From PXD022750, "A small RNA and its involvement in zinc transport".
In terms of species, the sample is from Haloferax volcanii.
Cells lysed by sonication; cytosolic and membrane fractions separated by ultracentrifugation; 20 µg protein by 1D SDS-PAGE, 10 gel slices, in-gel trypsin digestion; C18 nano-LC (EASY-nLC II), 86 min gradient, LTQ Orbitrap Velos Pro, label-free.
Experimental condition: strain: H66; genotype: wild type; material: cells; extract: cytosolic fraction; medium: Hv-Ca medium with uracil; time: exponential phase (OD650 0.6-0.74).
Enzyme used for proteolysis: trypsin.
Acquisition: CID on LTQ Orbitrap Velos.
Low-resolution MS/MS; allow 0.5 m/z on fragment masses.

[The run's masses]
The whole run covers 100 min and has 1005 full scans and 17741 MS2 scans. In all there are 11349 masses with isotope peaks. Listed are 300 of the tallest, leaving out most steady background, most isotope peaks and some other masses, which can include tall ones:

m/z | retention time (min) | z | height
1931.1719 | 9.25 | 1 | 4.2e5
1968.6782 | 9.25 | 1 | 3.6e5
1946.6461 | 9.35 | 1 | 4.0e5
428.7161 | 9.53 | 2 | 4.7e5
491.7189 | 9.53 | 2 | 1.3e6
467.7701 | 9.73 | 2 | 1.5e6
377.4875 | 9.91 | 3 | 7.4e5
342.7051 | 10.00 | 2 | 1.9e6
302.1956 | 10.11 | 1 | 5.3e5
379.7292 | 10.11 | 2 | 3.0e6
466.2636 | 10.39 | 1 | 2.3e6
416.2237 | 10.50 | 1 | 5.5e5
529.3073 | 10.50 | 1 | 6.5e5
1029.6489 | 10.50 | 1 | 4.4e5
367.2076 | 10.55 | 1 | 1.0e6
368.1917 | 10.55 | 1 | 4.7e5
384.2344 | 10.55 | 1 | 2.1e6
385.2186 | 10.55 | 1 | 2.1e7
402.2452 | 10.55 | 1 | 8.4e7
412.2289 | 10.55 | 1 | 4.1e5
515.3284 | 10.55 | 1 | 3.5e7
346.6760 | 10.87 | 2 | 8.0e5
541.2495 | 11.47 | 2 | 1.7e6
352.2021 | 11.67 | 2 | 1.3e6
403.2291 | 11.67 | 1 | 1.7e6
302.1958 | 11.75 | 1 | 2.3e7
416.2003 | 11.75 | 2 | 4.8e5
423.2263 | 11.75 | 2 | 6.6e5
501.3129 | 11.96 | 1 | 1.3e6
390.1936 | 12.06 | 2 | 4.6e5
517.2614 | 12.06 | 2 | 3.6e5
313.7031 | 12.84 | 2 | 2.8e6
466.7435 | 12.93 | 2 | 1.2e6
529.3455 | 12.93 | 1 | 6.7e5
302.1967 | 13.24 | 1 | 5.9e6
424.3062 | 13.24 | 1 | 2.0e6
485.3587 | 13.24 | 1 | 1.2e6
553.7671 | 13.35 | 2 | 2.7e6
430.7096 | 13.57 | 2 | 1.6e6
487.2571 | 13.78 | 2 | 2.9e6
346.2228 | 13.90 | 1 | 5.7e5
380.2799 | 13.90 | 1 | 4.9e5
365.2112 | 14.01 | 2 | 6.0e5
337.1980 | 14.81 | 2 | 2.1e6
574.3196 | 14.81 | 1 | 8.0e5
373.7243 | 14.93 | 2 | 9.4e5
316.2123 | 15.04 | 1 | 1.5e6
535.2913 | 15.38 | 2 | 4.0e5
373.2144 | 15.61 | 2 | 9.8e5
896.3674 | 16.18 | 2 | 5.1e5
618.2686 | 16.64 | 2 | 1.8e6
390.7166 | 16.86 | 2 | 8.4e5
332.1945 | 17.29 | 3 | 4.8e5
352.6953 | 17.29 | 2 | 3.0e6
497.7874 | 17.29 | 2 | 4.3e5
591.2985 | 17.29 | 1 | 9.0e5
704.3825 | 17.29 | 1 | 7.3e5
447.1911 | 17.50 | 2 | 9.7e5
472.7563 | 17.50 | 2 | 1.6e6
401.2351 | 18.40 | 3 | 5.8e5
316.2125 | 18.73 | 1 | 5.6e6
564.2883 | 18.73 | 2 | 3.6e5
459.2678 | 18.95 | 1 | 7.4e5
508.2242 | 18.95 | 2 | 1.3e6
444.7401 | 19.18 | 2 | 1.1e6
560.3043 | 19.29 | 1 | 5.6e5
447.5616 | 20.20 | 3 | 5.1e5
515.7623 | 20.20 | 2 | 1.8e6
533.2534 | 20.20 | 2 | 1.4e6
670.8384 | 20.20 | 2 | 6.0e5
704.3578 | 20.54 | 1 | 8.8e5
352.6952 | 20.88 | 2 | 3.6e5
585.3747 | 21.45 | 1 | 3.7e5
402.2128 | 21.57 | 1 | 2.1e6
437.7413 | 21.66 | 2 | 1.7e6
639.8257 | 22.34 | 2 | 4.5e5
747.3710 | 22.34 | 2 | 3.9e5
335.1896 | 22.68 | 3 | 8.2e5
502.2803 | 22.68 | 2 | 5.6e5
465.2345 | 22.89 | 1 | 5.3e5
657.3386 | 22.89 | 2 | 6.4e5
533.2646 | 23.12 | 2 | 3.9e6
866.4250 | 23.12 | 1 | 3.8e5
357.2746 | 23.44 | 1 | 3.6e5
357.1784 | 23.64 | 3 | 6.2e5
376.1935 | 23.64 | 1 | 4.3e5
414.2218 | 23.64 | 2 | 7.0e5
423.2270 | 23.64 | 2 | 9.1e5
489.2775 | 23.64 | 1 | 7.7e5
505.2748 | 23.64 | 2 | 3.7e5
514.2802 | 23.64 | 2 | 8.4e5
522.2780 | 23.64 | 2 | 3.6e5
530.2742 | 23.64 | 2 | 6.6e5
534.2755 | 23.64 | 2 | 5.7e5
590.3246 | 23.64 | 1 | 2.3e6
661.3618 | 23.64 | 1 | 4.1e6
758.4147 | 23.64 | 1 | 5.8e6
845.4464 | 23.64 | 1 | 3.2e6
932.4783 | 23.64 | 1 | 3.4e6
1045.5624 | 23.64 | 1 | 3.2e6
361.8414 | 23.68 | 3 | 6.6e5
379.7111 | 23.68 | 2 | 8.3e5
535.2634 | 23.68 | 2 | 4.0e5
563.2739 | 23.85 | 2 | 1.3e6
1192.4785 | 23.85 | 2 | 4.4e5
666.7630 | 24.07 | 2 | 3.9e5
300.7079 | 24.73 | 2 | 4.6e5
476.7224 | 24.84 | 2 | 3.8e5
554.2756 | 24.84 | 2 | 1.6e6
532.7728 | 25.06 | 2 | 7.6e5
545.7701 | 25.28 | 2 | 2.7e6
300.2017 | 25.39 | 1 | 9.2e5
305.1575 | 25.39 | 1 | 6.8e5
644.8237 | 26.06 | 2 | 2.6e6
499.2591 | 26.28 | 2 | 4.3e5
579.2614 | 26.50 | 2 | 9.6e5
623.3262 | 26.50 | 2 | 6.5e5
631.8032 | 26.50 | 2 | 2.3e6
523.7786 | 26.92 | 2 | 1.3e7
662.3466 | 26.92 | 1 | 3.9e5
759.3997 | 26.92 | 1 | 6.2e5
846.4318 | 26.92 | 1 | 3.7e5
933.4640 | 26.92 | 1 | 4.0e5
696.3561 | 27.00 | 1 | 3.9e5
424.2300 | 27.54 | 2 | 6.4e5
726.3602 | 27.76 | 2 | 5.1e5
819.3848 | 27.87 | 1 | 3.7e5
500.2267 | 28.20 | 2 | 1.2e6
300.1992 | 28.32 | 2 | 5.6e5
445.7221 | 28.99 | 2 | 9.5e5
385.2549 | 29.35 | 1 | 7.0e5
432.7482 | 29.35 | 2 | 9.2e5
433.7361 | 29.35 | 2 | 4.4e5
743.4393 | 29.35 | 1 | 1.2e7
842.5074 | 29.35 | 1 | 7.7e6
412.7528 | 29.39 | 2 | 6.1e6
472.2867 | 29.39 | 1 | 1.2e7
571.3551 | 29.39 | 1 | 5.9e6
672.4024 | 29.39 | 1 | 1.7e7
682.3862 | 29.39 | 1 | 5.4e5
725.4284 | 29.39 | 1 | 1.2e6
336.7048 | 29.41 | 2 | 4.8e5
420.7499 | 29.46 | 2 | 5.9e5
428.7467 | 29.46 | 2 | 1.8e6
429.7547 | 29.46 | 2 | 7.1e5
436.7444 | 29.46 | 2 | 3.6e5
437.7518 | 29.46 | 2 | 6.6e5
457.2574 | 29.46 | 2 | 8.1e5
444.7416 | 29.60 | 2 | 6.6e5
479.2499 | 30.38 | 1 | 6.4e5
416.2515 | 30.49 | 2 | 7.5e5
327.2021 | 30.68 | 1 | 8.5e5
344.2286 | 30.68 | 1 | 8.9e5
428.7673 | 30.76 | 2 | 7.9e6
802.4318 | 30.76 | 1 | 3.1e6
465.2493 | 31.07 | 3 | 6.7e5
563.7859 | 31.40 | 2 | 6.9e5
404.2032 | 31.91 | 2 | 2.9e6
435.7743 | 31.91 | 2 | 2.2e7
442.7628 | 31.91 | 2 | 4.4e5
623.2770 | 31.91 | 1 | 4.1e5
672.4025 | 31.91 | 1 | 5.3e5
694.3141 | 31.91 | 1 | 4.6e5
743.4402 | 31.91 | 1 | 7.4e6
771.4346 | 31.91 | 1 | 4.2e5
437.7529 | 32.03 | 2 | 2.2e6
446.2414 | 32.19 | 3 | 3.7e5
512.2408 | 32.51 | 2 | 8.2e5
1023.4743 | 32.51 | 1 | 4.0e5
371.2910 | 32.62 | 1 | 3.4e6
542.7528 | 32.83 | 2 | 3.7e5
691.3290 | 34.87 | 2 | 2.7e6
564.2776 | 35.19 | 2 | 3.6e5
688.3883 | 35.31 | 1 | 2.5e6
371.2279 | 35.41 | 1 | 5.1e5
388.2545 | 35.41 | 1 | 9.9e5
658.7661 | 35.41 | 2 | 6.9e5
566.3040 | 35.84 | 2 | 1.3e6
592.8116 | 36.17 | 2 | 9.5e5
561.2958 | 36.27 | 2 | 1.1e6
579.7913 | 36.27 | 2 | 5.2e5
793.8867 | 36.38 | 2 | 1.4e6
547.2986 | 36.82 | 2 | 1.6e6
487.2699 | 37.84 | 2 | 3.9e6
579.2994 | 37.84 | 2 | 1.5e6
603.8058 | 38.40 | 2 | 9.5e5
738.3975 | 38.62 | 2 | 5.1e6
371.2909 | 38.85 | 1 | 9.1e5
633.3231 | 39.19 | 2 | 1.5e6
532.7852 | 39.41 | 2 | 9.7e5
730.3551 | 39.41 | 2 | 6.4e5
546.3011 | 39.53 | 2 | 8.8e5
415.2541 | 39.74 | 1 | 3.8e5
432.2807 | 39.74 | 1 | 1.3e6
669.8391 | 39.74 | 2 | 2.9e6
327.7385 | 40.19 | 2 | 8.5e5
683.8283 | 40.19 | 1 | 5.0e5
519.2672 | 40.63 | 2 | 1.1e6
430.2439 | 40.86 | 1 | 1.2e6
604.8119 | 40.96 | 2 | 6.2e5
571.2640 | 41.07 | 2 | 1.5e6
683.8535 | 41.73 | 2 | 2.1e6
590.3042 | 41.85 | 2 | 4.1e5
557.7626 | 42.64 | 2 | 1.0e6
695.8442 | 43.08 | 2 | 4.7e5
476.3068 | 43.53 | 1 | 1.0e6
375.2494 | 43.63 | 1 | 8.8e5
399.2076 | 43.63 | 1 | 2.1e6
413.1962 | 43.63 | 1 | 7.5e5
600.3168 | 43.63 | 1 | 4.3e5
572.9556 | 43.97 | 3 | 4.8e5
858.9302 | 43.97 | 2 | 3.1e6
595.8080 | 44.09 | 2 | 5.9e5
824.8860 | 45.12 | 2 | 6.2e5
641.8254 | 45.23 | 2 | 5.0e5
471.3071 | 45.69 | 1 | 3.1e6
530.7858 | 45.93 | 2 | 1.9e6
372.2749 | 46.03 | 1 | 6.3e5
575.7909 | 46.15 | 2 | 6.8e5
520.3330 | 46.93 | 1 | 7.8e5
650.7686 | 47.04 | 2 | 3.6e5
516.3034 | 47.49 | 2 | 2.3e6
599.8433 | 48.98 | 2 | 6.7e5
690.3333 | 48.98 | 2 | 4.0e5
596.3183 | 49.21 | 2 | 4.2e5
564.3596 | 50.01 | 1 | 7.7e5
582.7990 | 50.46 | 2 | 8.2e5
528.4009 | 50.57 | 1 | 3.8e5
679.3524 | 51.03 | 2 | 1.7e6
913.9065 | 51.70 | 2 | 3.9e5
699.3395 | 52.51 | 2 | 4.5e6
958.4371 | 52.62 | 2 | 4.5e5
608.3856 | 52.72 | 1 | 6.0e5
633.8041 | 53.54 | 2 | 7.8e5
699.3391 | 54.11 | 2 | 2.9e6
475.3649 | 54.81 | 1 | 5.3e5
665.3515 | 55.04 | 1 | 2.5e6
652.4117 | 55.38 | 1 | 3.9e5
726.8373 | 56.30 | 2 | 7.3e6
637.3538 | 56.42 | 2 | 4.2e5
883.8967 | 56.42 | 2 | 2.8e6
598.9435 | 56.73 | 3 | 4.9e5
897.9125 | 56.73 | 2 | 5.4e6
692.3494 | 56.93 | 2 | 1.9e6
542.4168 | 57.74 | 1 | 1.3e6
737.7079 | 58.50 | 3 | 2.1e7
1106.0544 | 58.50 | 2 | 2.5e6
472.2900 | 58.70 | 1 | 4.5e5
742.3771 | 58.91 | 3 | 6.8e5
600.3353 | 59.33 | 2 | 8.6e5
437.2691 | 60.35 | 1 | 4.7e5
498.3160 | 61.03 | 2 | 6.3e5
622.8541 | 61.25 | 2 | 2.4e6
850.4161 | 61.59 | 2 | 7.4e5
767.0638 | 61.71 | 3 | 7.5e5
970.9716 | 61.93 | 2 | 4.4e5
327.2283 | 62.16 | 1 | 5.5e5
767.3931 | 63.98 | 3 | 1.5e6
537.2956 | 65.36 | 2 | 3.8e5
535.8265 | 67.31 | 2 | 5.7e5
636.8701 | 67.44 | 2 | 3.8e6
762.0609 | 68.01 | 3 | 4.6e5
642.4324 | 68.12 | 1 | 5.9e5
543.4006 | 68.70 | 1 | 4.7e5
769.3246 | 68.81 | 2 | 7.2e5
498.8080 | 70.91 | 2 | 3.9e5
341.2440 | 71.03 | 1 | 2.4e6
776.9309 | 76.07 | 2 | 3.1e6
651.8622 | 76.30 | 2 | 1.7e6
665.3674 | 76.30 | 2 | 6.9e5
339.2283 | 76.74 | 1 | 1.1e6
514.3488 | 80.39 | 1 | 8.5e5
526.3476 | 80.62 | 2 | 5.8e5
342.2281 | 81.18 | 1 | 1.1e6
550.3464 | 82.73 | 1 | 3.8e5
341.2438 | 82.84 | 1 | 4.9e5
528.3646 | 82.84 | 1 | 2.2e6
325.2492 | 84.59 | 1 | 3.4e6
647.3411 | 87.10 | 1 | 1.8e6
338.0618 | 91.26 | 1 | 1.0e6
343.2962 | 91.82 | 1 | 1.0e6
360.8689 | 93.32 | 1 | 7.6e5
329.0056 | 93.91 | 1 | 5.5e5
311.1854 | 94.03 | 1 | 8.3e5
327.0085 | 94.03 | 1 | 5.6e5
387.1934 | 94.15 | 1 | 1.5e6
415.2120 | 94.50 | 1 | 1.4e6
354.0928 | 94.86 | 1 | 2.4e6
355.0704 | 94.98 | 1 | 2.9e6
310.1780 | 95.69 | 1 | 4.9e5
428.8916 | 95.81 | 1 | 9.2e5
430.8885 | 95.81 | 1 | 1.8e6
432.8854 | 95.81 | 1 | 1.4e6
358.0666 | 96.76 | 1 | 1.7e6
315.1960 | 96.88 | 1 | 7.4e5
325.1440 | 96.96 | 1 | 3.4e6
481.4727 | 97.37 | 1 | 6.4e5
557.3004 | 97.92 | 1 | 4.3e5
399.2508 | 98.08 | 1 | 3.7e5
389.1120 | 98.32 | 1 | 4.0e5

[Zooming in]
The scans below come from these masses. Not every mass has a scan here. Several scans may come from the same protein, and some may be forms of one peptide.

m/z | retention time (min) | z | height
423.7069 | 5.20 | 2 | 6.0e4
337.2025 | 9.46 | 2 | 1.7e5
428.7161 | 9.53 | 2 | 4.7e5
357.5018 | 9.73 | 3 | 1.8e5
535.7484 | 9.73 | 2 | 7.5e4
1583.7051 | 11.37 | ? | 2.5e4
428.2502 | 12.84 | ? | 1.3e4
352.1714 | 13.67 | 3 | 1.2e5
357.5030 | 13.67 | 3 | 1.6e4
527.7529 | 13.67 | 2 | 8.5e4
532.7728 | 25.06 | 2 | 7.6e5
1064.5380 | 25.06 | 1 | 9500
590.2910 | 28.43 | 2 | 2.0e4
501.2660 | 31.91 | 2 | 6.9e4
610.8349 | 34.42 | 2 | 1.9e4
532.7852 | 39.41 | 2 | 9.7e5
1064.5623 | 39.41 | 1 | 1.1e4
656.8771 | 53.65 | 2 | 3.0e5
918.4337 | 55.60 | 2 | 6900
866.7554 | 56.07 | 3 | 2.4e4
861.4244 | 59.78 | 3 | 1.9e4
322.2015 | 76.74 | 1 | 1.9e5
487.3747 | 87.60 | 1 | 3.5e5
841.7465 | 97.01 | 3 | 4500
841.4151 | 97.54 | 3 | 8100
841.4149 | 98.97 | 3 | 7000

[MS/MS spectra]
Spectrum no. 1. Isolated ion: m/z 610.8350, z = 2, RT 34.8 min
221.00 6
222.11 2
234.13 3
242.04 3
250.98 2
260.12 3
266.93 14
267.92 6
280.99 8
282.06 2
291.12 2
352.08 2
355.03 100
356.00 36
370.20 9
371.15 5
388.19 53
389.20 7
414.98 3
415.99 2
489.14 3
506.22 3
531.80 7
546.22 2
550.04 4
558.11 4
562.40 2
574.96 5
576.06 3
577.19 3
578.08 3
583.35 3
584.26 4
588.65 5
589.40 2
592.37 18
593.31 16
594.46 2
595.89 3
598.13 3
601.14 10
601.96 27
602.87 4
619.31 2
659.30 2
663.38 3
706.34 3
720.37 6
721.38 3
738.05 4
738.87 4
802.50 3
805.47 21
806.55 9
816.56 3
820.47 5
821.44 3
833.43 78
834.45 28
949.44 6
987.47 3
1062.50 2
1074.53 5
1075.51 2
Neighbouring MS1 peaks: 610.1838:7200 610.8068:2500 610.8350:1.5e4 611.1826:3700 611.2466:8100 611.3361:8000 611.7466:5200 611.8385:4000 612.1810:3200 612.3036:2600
Peak assignments: 234.13 is y2, 291.12 is y3, 388.19 is y4, 659.30 is y7, 562.40 is b4, 663.38 is b5, 720.37 is b6, 833.43 is b7, 987.47 is b9, 1074.53 is b10, 370.20 is y4-H2O, 805.47 is a7, 601.96 is p-H2O++, 389.20 is y4 13C, 721.38 is b6 13C, 834.45 is b7 13C, 1075.51 is b10 13C
Assignment: REYITGIPGSK
P(correct): 99%
Source protein: Large ribosomal subunit protein uL16 (rpl10e, A0A558GA80)

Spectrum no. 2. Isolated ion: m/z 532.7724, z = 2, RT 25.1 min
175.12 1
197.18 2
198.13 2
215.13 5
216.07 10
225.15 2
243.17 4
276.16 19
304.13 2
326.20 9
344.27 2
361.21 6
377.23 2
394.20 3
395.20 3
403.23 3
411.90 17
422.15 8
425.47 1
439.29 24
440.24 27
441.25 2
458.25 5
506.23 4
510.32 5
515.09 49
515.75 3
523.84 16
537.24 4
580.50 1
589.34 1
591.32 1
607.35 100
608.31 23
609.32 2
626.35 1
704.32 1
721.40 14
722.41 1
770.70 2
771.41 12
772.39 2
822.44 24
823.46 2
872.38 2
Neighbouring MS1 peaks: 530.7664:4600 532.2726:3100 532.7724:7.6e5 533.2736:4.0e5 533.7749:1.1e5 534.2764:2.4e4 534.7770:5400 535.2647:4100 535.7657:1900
Peak assignments: 175.12 is y1, 276.16 is y2, 439.29 is y3, 510.32 is y4, 607.35 is y5, 304.13 is y5++, 721.40 is y6, 361.21 is y6++, 822.44 is y7, 411.90 is y7++, 243.17 is b2, 458.25 is b4, 626.35 is b6, 422.15 is y3-NH3, 326.20 is b3-H2O, 440.24 is b4-H2O, 537.24 is b5-H2O, 771.41 is b7-H2O, 872.38 is b8-H2O, 215.13 is a2, 523.84 is p-H2O++, 722.41 is y6 13C, 823.46 is y7 13C
Assignment: EITNPAYTR
P(correct): 99%
Source protein: Large ribosomal subunit protein uL16 (rpl10e, A0A558GA80)

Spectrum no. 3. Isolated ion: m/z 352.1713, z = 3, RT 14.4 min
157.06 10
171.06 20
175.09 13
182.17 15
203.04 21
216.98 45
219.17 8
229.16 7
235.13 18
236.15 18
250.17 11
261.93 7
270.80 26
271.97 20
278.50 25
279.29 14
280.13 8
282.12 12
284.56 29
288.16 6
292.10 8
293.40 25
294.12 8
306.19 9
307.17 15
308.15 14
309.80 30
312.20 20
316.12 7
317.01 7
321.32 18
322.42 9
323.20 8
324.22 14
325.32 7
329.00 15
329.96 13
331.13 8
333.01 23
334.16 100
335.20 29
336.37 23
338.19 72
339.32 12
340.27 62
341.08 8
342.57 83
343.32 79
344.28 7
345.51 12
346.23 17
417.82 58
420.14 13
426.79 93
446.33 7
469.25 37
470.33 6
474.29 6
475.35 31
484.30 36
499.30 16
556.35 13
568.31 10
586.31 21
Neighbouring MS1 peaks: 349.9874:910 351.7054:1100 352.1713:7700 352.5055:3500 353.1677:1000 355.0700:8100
Peak assignments: 338.19 is y2, 469.25 is y3, 556.35 is y4, 426.79 is y7++, 484.30 is y8++, 203.04 is b2, 499.30 is b5, 250.17 is b5++, 586.31 is b6, 175.09 is y1 or a2, 470.33 is y3 13C
Assignment: SDKPASMYR
P(correct): 99%
Source protein: Large ribosomal subunit protein uL16 (rpl10e, A0A558GA80)

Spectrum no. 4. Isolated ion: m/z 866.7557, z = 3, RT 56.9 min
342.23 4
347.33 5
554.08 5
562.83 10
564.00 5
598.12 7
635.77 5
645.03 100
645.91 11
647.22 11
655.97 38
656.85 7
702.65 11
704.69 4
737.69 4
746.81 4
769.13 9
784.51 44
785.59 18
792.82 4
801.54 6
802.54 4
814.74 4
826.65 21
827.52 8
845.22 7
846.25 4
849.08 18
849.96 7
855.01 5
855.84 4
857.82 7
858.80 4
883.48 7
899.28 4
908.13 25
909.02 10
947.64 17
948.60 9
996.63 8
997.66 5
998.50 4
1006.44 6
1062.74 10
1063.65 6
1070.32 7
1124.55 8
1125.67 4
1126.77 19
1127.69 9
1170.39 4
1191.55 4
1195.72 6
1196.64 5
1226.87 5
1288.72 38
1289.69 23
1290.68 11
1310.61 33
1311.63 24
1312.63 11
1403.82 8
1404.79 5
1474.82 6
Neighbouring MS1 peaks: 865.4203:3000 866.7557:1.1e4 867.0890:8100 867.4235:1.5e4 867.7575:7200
Peak assignments: 347.33 is y3, 784.51 is y7, 947.64 is y8, 1062.74 is y9, 1191.55 is y10, 1288.72 is y11, 645.03 is y11++, 1403.82 is y12, 702.65 is y12++, 1474.82 is y13, 883.48 is b8, 996.63 is b9, 1124.55 is b10, 562.83 is b10++, 1195.72 is b11, 1310.61 is b12, 655.97 is b12++, 769.13 is b14++, 826.65 is b15++, 908.13 is b16++, 1126.77 is b20++, 1226.87 is b22++, 785.59 is y7 13C, 948.60 is y8 13C, 997.66 is b9 13C, 1063.65 is y9 13C, 1125.67 is b10 13C, 1196.64 is b11 13C, 1289.69 is y11 13C, 1311.63 is b12 13C, 1404.79 is y12 13C
Assignment: IAQHNM(+15.99)GDLQADPEDYPVQISLK
P(correct): 99%
Source protein: Large ribosomal subunit protein uL16 (rpl10e, A0A558GA80)

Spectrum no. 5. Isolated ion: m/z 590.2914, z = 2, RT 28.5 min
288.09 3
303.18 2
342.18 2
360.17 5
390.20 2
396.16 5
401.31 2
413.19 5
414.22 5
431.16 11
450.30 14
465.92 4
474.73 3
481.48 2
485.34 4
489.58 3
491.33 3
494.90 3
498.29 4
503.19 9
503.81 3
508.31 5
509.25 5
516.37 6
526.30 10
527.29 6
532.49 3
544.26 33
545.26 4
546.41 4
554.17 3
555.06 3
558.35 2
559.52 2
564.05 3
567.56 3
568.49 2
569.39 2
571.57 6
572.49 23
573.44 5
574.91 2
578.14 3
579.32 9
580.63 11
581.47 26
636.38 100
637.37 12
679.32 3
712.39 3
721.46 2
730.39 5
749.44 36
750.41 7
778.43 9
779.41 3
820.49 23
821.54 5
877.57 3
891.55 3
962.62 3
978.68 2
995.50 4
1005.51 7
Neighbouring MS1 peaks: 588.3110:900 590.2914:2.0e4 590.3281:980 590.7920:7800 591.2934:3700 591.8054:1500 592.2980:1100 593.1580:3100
Peak assignments: 303.18 is y2, 450.30 is y3, 579.32 is y4, 636.38 is y5, 749.44 is y6, 820.49 is y7, 503.19 is y9++, 360.17 is b4, 431.16 is b5, 544.26 is b6, 730.39 is b8, 877.57 is b9, 342.18 is b4-H2O, 413.19 is b5-H2O, 526.30 is b6-H2O, 712.39 is b8-H2O, 581.47 is p-H2O++, 545.26 is b6 13C, 637.37 is y5 13C, 750.41 is y6 13C, 821.54 is y7 13C
Assignment: SSGQAIGEFQR
P(correct): 99%
Source protein: Sec-independent protein translocase protein TatAt (tatAt, D4GWC8)

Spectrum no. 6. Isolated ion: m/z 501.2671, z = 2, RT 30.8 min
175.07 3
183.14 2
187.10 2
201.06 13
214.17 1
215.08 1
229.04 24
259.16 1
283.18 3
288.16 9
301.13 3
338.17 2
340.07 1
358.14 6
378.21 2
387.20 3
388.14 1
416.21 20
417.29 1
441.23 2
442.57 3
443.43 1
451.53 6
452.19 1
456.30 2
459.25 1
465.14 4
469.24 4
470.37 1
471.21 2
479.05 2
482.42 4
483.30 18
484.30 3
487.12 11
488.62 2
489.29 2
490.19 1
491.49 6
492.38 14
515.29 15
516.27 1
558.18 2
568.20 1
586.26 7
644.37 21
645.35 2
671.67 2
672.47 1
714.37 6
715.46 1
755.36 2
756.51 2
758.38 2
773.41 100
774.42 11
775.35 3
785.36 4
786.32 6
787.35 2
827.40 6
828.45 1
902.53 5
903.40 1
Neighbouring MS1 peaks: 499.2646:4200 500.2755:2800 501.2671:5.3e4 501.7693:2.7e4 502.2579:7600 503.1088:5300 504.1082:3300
Peak assignments: 175.07 is y1, 288.16 is y2, 416.21 is y3, 515.29 is y4, 644.37 is y5, 773.41 is y6, 387.20 is y6++, 902.53 is y7, 229.04 is b2, 358.14 is b3, 487.12 is b4, 586.26 is b5, 714.37 is b6, 827.40 is b7, 469.24 is b4-H2O, 201.06 is a2, 492.38 is p-H2O++, 417.29 is y3 13C, 470.37 is b4-H2O 13C, 516.27 is y4 13C, 645.35 is y5 13C, 715.46 is b6 13C, 774.42 is y6 13C, 828.45 is b7 13C, 903.40 is y7 13C
Assignment: VEEEVQIR
P(correct): 99%
Source protein: Large ribosomal subunit protein uL16 (rpl10e, A0A558GA80)

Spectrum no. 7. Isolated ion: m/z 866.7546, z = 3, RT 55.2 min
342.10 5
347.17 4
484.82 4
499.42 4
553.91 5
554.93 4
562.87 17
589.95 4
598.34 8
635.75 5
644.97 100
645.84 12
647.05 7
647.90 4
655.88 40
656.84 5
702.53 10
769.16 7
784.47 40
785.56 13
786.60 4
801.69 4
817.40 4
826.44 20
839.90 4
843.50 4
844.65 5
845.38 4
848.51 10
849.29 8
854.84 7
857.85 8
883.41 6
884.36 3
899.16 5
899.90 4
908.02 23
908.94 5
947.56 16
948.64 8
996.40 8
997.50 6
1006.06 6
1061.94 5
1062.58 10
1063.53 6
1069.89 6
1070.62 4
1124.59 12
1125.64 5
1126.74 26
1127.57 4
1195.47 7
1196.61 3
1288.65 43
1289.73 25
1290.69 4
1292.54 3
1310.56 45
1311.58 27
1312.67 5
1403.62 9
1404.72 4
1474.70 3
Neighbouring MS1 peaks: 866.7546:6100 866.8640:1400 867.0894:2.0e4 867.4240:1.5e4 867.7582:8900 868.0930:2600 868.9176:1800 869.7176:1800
The same precursor as scan 4, but 2 min earlier. Recurring here: that scan's y7, y8, y9, y11, y11++, y12, y12++ and y13.
Peak assignments: 347.17 is y3, 784.47 is y7, 947.56 is y8, 1062.58 is y9, 1288.65 is y11, 644.97 is y11++, 1403.62 is y12, 702.53 is y12++, 1474.70 is y13, 883.41 is b8, 996.40 is b9, 1124.59 is b10, 562.87 is b10++, 1195.47 is b11, 598.34 is b11++, 1310.56 is b12, 655.88 is b12++, 826.44 is b15++, 908.02 is b16++, 1006.06 is b18++, 1069.89 is b19++, 1126.74 is b20++, 1292.54 is b12-H2O, 817.40 is b15-H2O++, 785.56 is y7 13C, 884.36 is b8 13C, 948.64 is y8 13C, 997.50 is b9 13C, 1063.53 is y9 13C, 1125.64 is b10 13C, 1196.61 is b11 13C, 1289.73 is y11 13C, 1311.58 is b12 13C, 1404.72 is y12 13C
Assignment: IAQHNM(+15.99)GDLQADPEDYPVQISLK
P(correct): 98%
Source protein: Large ribosomal subunit protein uL16 (rpl10e, A0A558GA80)

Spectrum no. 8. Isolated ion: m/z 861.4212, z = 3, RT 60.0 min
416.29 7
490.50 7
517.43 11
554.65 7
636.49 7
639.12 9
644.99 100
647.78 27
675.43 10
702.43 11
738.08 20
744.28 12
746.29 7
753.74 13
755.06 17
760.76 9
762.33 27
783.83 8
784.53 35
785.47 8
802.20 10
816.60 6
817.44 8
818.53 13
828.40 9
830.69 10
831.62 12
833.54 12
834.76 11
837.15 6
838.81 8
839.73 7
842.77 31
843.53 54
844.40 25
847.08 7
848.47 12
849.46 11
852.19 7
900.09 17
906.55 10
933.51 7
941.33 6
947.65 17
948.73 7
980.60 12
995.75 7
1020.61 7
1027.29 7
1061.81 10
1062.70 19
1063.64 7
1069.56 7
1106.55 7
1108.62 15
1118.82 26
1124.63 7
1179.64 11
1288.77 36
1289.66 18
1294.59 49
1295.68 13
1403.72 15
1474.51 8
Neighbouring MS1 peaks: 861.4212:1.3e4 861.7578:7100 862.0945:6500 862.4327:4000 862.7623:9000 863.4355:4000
Compared with scan 7, the neutral mass is about 16.00 Da lighter. Recurring here: that scan's y7, y8, y9, y11, y11++, y12 and y12++. Moved by the same mass, divided by the ion's charge: scan 7's b9 to 980.60, b10 to 1108.62, b11 to 1179.64, b12 to 1294.59, b12++ to 647.78.
Peak assignments: 784.53 is y7, 947.65 is y8, 1062.70 is y9, 1288.77 is y11, 644.99 is y11++, 1403.72 is y12, 702.43 is y12++, 738.08 is y13++, 802.20 is y14++, 980.60 is b9, 1108.62 is b10, 1179.64 is b11, 1294.59 is b12, 647.78 is b12++, 818.53 is b15++, 900.09 is b16++, 1118.82 is b20++, 639.12 is b12-H2O++, 785.47 is y7 13C, 1063.64 is y9 13C, 1289.66 is y11 13C, 1295.68 is b12 13C
Assignment: IAQHNMGDLQADPEDYPVQISLK
P(correct): 90%
Source protein: Large ribosomal subunit protein uL16 (rpl10e, A0A558GA80)

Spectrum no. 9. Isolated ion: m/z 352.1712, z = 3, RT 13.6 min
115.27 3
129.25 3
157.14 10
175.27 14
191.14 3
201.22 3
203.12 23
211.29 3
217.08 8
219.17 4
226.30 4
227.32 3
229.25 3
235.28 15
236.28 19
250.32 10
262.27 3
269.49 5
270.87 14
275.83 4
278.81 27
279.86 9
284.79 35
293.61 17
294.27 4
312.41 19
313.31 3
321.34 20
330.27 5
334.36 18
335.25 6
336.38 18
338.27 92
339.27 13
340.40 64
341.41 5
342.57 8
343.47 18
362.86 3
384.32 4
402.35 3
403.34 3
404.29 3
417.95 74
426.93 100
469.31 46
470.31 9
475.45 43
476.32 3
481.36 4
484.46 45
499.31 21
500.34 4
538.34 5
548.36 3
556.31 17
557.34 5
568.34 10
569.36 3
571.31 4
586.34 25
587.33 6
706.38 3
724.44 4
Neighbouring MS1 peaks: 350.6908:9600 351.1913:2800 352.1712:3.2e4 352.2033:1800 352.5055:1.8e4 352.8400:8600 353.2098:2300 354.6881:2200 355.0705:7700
The same precursor as scan 3. Recurring here: that scan's b5, b5++, b6, y2, y3, y4, y7++ and y8++.
Peak assignments: 175.27 is y1, 338.27 is y2, 469.31 is y3, 235.28 is y3++, 556.31 is y4, 278.81 is y4++, 724.44 is y6, 362.86 is y6++, 426.93 is y7++, 484.46 is y8++, 203.12 is b2, 499.31 is b5, 250.32 is b5++, 586.34 is b6, 293.61 is b6++, 157.14 is y1-H2O, 538.34 is y4-H2O, 706.38 is y6-H2O, 417.95 is y7-H2O++, 475.45 is y8-H2O++, 568.34 is b6-H2O, 284.79 is b6-H2O++ or y7+++, 470.31 is y3 13C, 500.34 is b5 13C, 557.34 is y4 13C, 587.33 is b6 13C
Assignment: SDKPASMYR
P(correct): 99%
Source protein: Large ribosomal subunit protein uL16 (rpl10e, A0A558GA80)

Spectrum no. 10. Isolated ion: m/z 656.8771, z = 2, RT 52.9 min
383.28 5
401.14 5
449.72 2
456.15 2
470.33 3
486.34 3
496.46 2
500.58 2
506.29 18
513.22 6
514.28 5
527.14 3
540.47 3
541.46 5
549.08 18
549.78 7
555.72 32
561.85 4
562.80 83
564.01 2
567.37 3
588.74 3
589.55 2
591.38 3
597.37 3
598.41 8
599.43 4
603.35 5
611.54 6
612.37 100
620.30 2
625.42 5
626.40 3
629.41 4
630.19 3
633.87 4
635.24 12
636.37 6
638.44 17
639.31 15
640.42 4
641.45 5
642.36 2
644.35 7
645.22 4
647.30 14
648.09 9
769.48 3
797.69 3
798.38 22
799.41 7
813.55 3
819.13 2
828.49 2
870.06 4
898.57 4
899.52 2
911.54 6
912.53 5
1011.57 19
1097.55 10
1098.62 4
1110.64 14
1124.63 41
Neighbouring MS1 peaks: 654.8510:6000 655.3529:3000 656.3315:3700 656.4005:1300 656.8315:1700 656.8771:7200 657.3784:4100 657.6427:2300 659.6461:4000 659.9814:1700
Peak assignments: 769.48 is b7, 898.57 is b8, 1011.57 is b9, 506.29 is b9++, 1124.63 is b10, 562.80 is b10++, 612.37 is b11++, 899.52 is b8 13C
Assignment: IVVDRGEELLVA
P(correct): 95%
Source protein: Large ribosomal subunit protein uL16 (rpl10e, A0A558GA80)

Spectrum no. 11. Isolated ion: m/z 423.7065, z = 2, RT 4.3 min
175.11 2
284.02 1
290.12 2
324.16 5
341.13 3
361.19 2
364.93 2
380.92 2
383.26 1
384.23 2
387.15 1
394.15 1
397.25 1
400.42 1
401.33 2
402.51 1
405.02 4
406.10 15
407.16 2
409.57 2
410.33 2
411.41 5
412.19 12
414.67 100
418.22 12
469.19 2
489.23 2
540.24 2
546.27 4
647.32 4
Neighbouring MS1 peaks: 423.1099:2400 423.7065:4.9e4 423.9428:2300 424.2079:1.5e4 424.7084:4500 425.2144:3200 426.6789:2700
Peak assignments: 175.11 is y1, 290.12 is y2, 361.19 is y3, 418.22 is y4, 489.23 is y5, 546.27 is y6, 647.32 is y7, 324.16 is y7++, 341.13 is b4-NH3, 412.19 is b5-NH3, 414.67 is p-H2O++
Assignment: QATGAGADR
P(correct): 99%
Source protein: Large ribosomal subunit protein uL16 (rpl10e, A0A558GA80)

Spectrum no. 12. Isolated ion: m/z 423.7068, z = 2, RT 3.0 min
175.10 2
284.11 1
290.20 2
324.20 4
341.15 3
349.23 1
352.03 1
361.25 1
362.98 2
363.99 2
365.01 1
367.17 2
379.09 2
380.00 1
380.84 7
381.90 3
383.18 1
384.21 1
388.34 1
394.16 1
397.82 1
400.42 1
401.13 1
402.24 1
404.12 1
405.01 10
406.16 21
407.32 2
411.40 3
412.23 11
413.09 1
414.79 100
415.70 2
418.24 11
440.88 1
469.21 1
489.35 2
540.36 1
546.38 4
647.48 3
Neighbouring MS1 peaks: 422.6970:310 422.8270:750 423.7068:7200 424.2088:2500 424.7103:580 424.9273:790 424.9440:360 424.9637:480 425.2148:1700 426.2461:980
The same precursor as scan 11. The peaks in common include that scan's y4, y5, y6, y7 and y7++.
Peak assignments: 418.24 is y4, 489.35 is y5, 546.38 is y6, 647.48 is y7, 324.20 is y7++, 341.15 is b4-NH3, 411.40 is b5-H2O, 412.23 is b5-NH3, 414.79 is p-H2O++, 413.09 is b5-NH3 13C
Assignment: QATGAGADR
P(correct): 99%
Source protein: Large ribosomal subunit protein uL16 (rpl10e, A0A558GA80)

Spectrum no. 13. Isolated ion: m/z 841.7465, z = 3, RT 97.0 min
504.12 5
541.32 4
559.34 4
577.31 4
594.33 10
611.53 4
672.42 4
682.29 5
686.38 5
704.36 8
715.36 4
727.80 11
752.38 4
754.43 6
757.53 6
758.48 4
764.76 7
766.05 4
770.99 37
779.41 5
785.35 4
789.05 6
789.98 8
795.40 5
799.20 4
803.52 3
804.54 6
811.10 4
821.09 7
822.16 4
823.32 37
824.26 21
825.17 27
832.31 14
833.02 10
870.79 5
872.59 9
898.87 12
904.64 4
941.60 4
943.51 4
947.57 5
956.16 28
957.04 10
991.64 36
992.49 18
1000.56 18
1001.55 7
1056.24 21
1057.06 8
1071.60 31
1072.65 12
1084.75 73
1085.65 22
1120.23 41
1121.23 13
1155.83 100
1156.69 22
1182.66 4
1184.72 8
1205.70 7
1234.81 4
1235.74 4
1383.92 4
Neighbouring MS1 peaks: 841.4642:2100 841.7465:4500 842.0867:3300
Peak assignments: none made
Assignment: no reliable match

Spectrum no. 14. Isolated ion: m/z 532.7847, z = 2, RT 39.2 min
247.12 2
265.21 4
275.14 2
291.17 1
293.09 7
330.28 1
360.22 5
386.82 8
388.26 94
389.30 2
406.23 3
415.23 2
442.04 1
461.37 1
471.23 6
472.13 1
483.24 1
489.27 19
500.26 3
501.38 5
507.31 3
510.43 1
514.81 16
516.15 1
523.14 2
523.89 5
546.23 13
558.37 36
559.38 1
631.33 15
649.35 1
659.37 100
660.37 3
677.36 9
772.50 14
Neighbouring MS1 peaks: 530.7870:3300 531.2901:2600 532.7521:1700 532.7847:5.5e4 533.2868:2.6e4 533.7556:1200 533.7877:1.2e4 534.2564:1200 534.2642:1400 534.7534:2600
Relative to scan 1, the neutral mass is about 156.10 Da lighter. Recurring here: scan 1's y3, y4 and y7. Shifted by that mass: that scan's b4 to 406.23 (b3 here), b5 to 507.31 (b4 here), b7 to 677.36 (b6 here).
Peak assignments: 291.17 is y3, 388.26 is y4, 501.38 is y5, 558.37 is y6, 659.37 is y7, 772.50 is y8, 386.82 is y8++, 293.09 is b2, 406.23 is b3, 507.31 is b4, 677.36 is b6, 275.14 is b2-H2O, 489.27 is b4-H2O, 546.23 is b5-H2O, 265.21 is a2, 523.89 is p-H2O++, 389.30 is y4 13C, 559.38 is y6 13C
Assignment: EYITGIPGSK
P(correct): 99%
Source protein: Large ribosomal subunit protein uL16 (rpl10e, A0A558GA80)

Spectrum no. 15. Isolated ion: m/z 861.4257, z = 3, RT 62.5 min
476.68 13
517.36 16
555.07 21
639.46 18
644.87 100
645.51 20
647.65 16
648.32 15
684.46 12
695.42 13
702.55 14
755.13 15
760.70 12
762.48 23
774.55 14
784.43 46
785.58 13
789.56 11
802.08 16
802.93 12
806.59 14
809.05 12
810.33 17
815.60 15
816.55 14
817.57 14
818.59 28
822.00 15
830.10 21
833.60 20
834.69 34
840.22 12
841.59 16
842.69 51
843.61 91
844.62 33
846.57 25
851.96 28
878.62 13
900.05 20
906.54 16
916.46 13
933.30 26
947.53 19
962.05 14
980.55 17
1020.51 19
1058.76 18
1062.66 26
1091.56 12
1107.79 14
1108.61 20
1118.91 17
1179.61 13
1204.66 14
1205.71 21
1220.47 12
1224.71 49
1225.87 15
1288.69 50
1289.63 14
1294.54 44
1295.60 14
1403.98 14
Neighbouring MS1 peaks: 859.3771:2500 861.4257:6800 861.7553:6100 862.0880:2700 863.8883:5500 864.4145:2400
Same precursor as scan 8, but 2 min later. The peaks in common include scan 8's b16++, y7, y8, y9, y11, y11++, y12++ and y14++.
Peak assignments: 784.43 is y7, 947.53 is y8, 1062.66 is y9, 1288.69 is y11, 644.87 is y11++, 702.55 is y12++, 802.08 is y14++, 916.46 is y16++, 695.42 is b6, 980.55 is b9, 1108.61 is b10, 1179.61 is b11, 1294.54 is b12, 818.59 is b15++, 900.05 is b16++, 785.58 is y7 13C, 1289.63 is y11 13C, 1295.60 is b12 13C
Assignment: IAQHNMGDLQADPEDYPVQISLK
P(correct): 90%
Source protein: Large ribosomal subunit protein uL16 (rpl10e, A0A558GA80)

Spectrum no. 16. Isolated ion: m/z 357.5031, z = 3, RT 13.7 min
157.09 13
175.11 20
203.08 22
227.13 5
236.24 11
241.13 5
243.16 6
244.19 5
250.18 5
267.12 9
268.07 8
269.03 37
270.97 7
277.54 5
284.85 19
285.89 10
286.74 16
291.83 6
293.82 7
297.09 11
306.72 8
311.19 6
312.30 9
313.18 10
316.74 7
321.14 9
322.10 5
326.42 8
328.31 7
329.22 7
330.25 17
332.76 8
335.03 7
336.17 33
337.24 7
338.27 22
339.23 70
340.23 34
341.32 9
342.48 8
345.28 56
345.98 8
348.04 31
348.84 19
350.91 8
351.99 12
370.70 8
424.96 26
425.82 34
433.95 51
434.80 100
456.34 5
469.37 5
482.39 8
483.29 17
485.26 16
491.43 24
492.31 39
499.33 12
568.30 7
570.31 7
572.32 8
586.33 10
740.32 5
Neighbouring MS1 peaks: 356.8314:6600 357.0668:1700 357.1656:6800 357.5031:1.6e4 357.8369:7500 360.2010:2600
Against scan 3, the neutral mass is about 16.00 Da heavier. Recurring here: that scan's b2, b5, b5++, b6 and y2. Moved by the same mass, divided by the ion's charge: that scan's y3 to 485.26, y4 to 572.32, y7++ to 434.80, y8++ to 492.31.
Peak assignments: 175.11 is y1, 338.27 is y2, 485.26 is y3, 243.16 is y3++, 572.32 is y4, 286.74 is y4++, 740.32 is y6, 370.70 is y6++, 434.80 is y7++, 492.31 is y8++, 203.08 is b2, 499.33 is b5, 250.18 is b5++, 586.33 is b6, 293.82 is b6++, 483.29 is y8-H2O++, 568.30 is b6-H2O, 313.18 is b3-H2O or y5-H2O++
Assignment: SDKPASM(+15.99)YR
P(correct): 99%
Source protein: Large ribosomal subunit protein uL16 (rpl10e, A0A558GA80)

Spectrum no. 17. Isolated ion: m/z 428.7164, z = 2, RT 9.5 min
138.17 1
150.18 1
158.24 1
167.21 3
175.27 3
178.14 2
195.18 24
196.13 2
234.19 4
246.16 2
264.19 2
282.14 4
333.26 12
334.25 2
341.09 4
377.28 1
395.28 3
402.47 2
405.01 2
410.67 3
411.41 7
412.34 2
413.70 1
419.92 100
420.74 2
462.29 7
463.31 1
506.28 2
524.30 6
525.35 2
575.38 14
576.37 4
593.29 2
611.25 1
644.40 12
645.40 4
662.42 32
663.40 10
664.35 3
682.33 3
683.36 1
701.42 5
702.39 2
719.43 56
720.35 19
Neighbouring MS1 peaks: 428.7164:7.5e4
Peak assignments: 175.27 is y1, 333.26 is y3, 462.29 is y4, 575.38 is y5, 662.42 is y6, 719.43 is y7, 195.18 is b2, 282.14 is b3, 395.28 is b4, 524.30 is b5, 682.33 is b7, 644.40 is y6-H2O, 701.42 is y7-H2O, 167.21 is a2, 419.92 is p-H2O++, 463.31 is y4 13C, 525.35 is b5 13C, 576.37 is y5 13C, 663.40 is y6 13C, 683.36 is b7 13C, 720.35 is y7 13C
Assignment: HGSLESAR
P(correct): 99%
Source protein: Large ribosomal subunit protein uL16 (rpl10e, A0A558GA80)

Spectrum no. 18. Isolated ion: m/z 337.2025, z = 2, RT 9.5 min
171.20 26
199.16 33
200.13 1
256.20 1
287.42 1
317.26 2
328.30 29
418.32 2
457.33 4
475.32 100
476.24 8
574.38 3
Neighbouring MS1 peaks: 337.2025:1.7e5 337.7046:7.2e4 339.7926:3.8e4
Peak assignments: 317.26 is y3, 475.32 is y5, 574.38 is y6, 199.16 is b2, 256.20 is b3, 457.33 is y5-H2O, 171.20 is a2, 328.30 is p-H2O++, 476.24 is y5 13C
Assignment: VVGTAAR
P(correct): 99%
Source protein: Large ribosomal subunit protein uL16 (rpl10e, A0A558GA80)

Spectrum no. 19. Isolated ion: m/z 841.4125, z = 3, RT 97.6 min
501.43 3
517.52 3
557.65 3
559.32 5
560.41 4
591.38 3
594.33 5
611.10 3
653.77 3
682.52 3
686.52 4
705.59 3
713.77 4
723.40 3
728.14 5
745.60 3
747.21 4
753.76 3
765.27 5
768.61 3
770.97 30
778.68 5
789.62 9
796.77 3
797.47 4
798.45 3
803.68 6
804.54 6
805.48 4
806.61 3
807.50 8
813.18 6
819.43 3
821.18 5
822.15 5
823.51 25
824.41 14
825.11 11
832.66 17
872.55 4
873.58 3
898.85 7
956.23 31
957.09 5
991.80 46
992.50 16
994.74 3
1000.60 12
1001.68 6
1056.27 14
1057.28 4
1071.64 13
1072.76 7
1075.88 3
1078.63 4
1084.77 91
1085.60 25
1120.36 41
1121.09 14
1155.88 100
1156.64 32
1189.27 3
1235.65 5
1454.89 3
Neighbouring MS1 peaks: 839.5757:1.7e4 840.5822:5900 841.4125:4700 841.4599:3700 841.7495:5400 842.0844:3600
Peak assignments: 1235.65 is y11, 653.77 is y12++, 789.62 is y15++, 825.11 is y16++, 956.23 is y18++, 991.80 is y19++, 1056.27 is y20++, 1084.77 is y21++, 1120.36 is y22++, 1155.88 is y23++, 770.97 is y23+++, 559.32 is b12++, 594.33 is b7-H2O
Assignment: LVAAGEADFAATVASDVFAHFEGAR
P(correct): 99%
Source protein: DUF5059 domain-containing protein (JK351_00600, A0A8T5CI10)

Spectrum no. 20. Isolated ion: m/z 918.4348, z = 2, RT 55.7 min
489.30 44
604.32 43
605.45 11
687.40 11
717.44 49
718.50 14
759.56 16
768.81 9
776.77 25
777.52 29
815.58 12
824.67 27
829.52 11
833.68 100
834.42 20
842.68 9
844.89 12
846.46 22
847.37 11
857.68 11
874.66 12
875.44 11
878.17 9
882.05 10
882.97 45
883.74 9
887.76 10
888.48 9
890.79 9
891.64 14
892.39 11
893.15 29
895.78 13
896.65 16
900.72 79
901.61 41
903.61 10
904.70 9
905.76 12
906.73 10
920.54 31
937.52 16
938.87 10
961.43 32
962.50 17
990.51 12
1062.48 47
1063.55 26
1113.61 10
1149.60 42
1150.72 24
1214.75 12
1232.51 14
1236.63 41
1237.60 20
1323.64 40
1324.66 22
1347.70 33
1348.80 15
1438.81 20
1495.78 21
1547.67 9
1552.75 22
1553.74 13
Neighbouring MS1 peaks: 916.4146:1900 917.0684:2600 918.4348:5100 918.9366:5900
Peak assignments: 489.30 is y4, 604.32 is y5, 717.44 is y6, 846.46 is y7, 961.43 is y8, 1062.48 is y9, 1149.60 is y10, 1236.63 is y11, 1323.64 is y12, 1438.81 is y13, 1495.78 is y14, 1552.75 is y15, 833.68 is y16++, 687.40 is b8, 990.51 is b11, 1232.51 is b13, 1347.70 is b14, 1547.67 is b16, 605.45 is y5 13C, 718.50 is y6 13C, 847.37 is y7 13C, 962.50 is y8 13C, 1063.55 is y9 13C, 1150.72 is y10 13C, 1237.60 is y11 13C, 1324.66 is y12 13C, 1348.80 is b14 13C, 1553.74 is y15 13C
Assignment: GLLGGDSSSTDELDSINR
P(correct): 99%
Source protein: Tubulin-like protein CetZ5 (cetZ5, D4GU26)

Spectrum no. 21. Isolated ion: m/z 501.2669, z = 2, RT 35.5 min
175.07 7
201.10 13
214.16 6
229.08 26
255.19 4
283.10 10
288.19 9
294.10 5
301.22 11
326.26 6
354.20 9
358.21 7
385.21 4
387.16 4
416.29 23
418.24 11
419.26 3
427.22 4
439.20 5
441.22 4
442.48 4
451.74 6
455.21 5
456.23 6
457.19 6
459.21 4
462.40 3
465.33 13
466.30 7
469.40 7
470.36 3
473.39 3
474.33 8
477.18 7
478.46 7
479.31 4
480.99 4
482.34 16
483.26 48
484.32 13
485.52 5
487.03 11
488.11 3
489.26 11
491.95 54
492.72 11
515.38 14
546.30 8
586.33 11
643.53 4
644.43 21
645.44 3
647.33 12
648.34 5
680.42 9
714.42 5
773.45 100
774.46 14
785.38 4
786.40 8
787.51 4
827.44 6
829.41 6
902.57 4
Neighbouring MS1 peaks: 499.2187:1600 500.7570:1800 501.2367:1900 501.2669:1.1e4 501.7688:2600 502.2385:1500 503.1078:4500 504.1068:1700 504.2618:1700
The same precursor as scan 6, but 5 min later. Shared peaks include that scan's b7, y1, y2, y3, y4, y5, y6 and y7.
Peak assignments: 175.07 is y1, 288.19 is y2, 416.29 is y3, 515.38 is y4, 644.43 is y5, 773.45 is y6, 902.57 is y7, 451.74 is y7++, 229.08 is b2, 358.21 is b3, 586.33 is b5, 714.42 is b6, 827.44 is b7, 201.10 is a2, 459.21 is a4, 491.95 is p-H2O++, 645.44 is y5 13C, 774.46 is y6 13C
Assignment: VEEEVQIR
P(correct): 99%
Source protein: Large ribosomal subunit protein uL16 (rpl10e, A0A558GA80)

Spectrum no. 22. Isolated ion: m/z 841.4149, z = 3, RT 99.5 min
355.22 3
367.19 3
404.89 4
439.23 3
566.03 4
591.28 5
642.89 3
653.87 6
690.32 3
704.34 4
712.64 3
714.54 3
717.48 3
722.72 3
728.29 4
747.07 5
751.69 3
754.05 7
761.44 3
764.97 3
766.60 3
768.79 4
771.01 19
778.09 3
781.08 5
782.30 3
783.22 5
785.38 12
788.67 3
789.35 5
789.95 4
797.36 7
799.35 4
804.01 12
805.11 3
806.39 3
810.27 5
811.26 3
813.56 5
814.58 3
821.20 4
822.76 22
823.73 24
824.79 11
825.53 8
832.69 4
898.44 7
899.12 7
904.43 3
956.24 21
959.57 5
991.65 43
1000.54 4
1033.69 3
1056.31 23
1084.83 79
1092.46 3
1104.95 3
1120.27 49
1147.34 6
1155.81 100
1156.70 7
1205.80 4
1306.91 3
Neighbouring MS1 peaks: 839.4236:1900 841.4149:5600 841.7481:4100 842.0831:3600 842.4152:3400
Same precursor as scan 19, but 2 min later. Recurring here: scan 19's y15++, y18++, y19++, y20++, y21++, y22++, y23++ and y23+++.
Peak assignments: 653.87 is y12++, 754.05 is y14++, 789.35 is y15++, 898.44 is y17++, 956.24 is y18++, 991.65 is y19++, 1056.31 is y20++, 1084.83 is y21++, 1120.27 is y22++, 1155.81 is y23++, 771.01 is y23+++, 804.01 is y24+++, 355.22 is b4
Assignment: LVAAGEADFAATVASDVFAHFEGAR
P(correct): 99%
Source protein: DUF5059 domain-containing protein (JK351_00600, A0A8T5CI10)

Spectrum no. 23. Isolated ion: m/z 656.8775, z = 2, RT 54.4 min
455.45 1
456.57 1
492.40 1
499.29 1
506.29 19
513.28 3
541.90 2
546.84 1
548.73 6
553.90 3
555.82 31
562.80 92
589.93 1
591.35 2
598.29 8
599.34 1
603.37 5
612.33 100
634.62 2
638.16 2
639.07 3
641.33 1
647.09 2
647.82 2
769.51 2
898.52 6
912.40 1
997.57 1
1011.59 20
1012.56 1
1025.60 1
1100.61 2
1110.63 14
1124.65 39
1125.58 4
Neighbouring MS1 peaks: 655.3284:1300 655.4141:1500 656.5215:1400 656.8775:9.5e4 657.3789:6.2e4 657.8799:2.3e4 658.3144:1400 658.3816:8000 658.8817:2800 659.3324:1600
Same precursor as scan 10. Recurring here: scan 10's b7, b8, b9, b9++, b10, b10++ and b11++.
Peak assignments: 769.51 is b7, 898.52 is b8, 1011.59 is b9, 506.29 is b9++, 1124.65 is b10, 562.80 is b10++, 612.33 is b11++, 1012.56 is b9 13C, 1125.58 is b10 13C
Assignment: IVVDRGEELLVA
P(correct): 99%
Source protein: Large ribosomal subunit protein uL16 (rpl10e, A0A558GA80)

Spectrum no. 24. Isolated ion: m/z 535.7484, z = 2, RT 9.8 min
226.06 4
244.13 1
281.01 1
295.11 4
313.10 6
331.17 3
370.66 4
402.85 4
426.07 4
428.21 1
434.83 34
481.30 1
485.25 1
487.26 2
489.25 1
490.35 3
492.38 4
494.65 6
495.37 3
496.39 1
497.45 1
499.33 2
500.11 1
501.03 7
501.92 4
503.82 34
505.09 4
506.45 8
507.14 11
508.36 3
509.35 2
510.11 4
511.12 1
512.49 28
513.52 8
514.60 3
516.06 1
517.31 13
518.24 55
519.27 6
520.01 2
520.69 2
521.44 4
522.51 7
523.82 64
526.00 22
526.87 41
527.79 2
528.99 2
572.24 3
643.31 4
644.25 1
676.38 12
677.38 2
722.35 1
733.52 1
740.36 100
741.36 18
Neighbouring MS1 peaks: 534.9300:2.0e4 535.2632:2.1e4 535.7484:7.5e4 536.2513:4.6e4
Same neutral mass as scan 16, in a different charge state, but 4 min earlier. Recurring here: scan 16's b5, y4, y6 and y7++.
Peak assignments: 572.24 is y4, 643.31 is y5, 740.36 is y6, 434.83 is y7++, 331.17 is b3, 499.33 is b5, 526.87 is p-H2O++, 644.25 is y5 13C, 741.36 is y6 13C
Assignment: SDKPASM(+15.99)YR
P(correct): 99%
Source protein: Large ribosomal subunit protein uL16 (rpl10e, A0A558GA80)

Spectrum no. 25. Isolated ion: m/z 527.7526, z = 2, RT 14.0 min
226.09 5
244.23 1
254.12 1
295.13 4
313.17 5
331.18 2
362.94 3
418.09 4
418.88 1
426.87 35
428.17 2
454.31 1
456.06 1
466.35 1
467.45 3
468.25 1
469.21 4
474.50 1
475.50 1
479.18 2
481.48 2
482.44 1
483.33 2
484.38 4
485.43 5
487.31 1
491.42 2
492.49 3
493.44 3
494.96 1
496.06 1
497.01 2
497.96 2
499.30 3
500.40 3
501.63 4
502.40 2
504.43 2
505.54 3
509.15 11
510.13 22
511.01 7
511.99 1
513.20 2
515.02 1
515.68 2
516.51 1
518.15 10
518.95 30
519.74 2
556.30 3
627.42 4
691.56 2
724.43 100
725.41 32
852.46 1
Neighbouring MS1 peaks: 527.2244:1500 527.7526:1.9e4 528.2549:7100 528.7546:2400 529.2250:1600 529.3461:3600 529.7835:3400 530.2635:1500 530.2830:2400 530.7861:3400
Same neutral mass as scan 9, in a different charge state and at about the same time. The peaks in common include scan 9's b5, y3, y4, y6, y7++ and y8++.
Peak assignments: 469.21 is y3, 556.30 is y4, 627.42 is y5, 724.43 is y6, 426.87 is y7++, 484.38 is y8++, 499.30 is b5, 313.17 is b3-H2O, 518.95 is p-H2O++, 725.41 is y6 13C
Assignment: SDKPASMYR
P(correct): 99%
Source protein: Large ribosomal subunit protein uL16 (rpl10e, A0A558GA80)

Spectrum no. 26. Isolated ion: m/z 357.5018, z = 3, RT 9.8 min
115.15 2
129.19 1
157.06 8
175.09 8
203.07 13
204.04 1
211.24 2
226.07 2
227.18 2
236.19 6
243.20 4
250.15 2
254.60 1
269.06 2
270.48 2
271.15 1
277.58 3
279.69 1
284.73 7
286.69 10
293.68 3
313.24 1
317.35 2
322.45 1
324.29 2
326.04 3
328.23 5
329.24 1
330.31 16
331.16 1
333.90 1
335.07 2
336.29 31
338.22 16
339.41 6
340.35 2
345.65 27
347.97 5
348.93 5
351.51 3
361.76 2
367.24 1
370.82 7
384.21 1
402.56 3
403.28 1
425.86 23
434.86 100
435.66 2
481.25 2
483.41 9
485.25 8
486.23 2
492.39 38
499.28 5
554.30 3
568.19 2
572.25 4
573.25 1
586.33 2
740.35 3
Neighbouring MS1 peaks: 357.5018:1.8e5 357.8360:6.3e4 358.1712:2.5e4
Same neutral mass as scan 24, at another charge and at about the same time. The peaks in common include scan 24's b5, y4, y6 and y7++.
Peak assignments: 338.22 is y2, 485.25 is y3, 243.20 is y3++, 572.25 is y4, 286.69 is y4++, 740.35 is y6, 370.82 is y6++, 434.86 is y7++, 492.39 is y8++, 203.07 is b2, 499.28 is b5, 250.15 is b5++, 293.68 is b6++, 554.30 is y4-H2O, 425.86 is y7-H2O++, 483.41 is y8-H2O++, 486.23 is y3 13C, 573.25 is y4 13C
Assignment: SDKPASM(+15.99)YR
P(correct): 99%
Source protein: Large ribosomal subunit protein uL16 (rpl10e, A0A558GA80)

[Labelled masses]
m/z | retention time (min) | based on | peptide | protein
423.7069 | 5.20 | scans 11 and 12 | QATGAGADR | rpl10e
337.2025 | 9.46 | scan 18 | VVGTAAR | rpl10e
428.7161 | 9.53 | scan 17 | HGSLESAR | rpl10e
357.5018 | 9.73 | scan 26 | SDKPASM(+15.99)YR | rpl10e
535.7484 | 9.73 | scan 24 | SDKPASM(+15.99)YR | rpl10e
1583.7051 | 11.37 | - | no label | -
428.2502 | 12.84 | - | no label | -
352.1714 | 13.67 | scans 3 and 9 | SDKPASMYR | rpl10e
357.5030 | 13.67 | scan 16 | SDKPASM(+15.99)YR | rpl10e
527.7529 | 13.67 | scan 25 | SDKPASMYR | rpl10e
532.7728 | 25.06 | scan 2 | EITNPAYTR | rpl10e
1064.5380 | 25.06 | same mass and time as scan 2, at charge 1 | EITNPAYTR | rpl10e
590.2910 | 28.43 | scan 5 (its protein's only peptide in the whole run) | SSGQAIGEFQR | tatAt (rests on one peptide)
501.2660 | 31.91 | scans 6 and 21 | VEEEVQIR | rpl10e
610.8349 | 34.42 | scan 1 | REYITGIPGSK | rpl10e
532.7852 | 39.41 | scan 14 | EYITGIPGSK | rpl10e
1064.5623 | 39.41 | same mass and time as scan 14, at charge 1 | EYITGIPGSK | rpl10e
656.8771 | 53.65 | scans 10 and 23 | IVVDRGEELLVA | rpl10e
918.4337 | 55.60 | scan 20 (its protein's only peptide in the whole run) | GLLGGDSSSTDELDSINR | cetZ5 (rests on one peptide)
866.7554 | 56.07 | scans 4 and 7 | IAQHNM(+15.99)GDLQADPEDYPVQISLK | rpl10e
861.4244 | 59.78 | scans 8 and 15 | IAQHNMGDLQADPEDYPVQISLK | rpl10e
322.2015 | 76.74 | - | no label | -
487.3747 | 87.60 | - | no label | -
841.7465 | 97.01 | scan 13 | no label | -
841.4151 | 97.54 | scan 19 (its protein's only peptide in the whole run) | LVAAGEADFAATVASDVFAHFEGAR | DUF5059 domain-containing protein (A0A8T5CI10) (rests on one peptide)
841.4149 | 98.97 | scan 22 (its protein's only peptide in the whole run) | LVAAGEADFAATVASDVFAHFEGAR | DUF5059 domain-containing protein (A0A8T5CI10) (rests on one peptide)

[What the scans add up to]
- Scans 1, 2, 3, 4, 6, 7, 8, 9, 10, 11, 12, 14, 15, 16, 17, 18, 21, 23, 24, 25 and 26: 10 peptides of Large ribosomal subunit protein uL16 (rpl10e, A0A558GA80). These scans cover residues 2-69, 102-110, 122-128 and 165-176 of its 176 residues.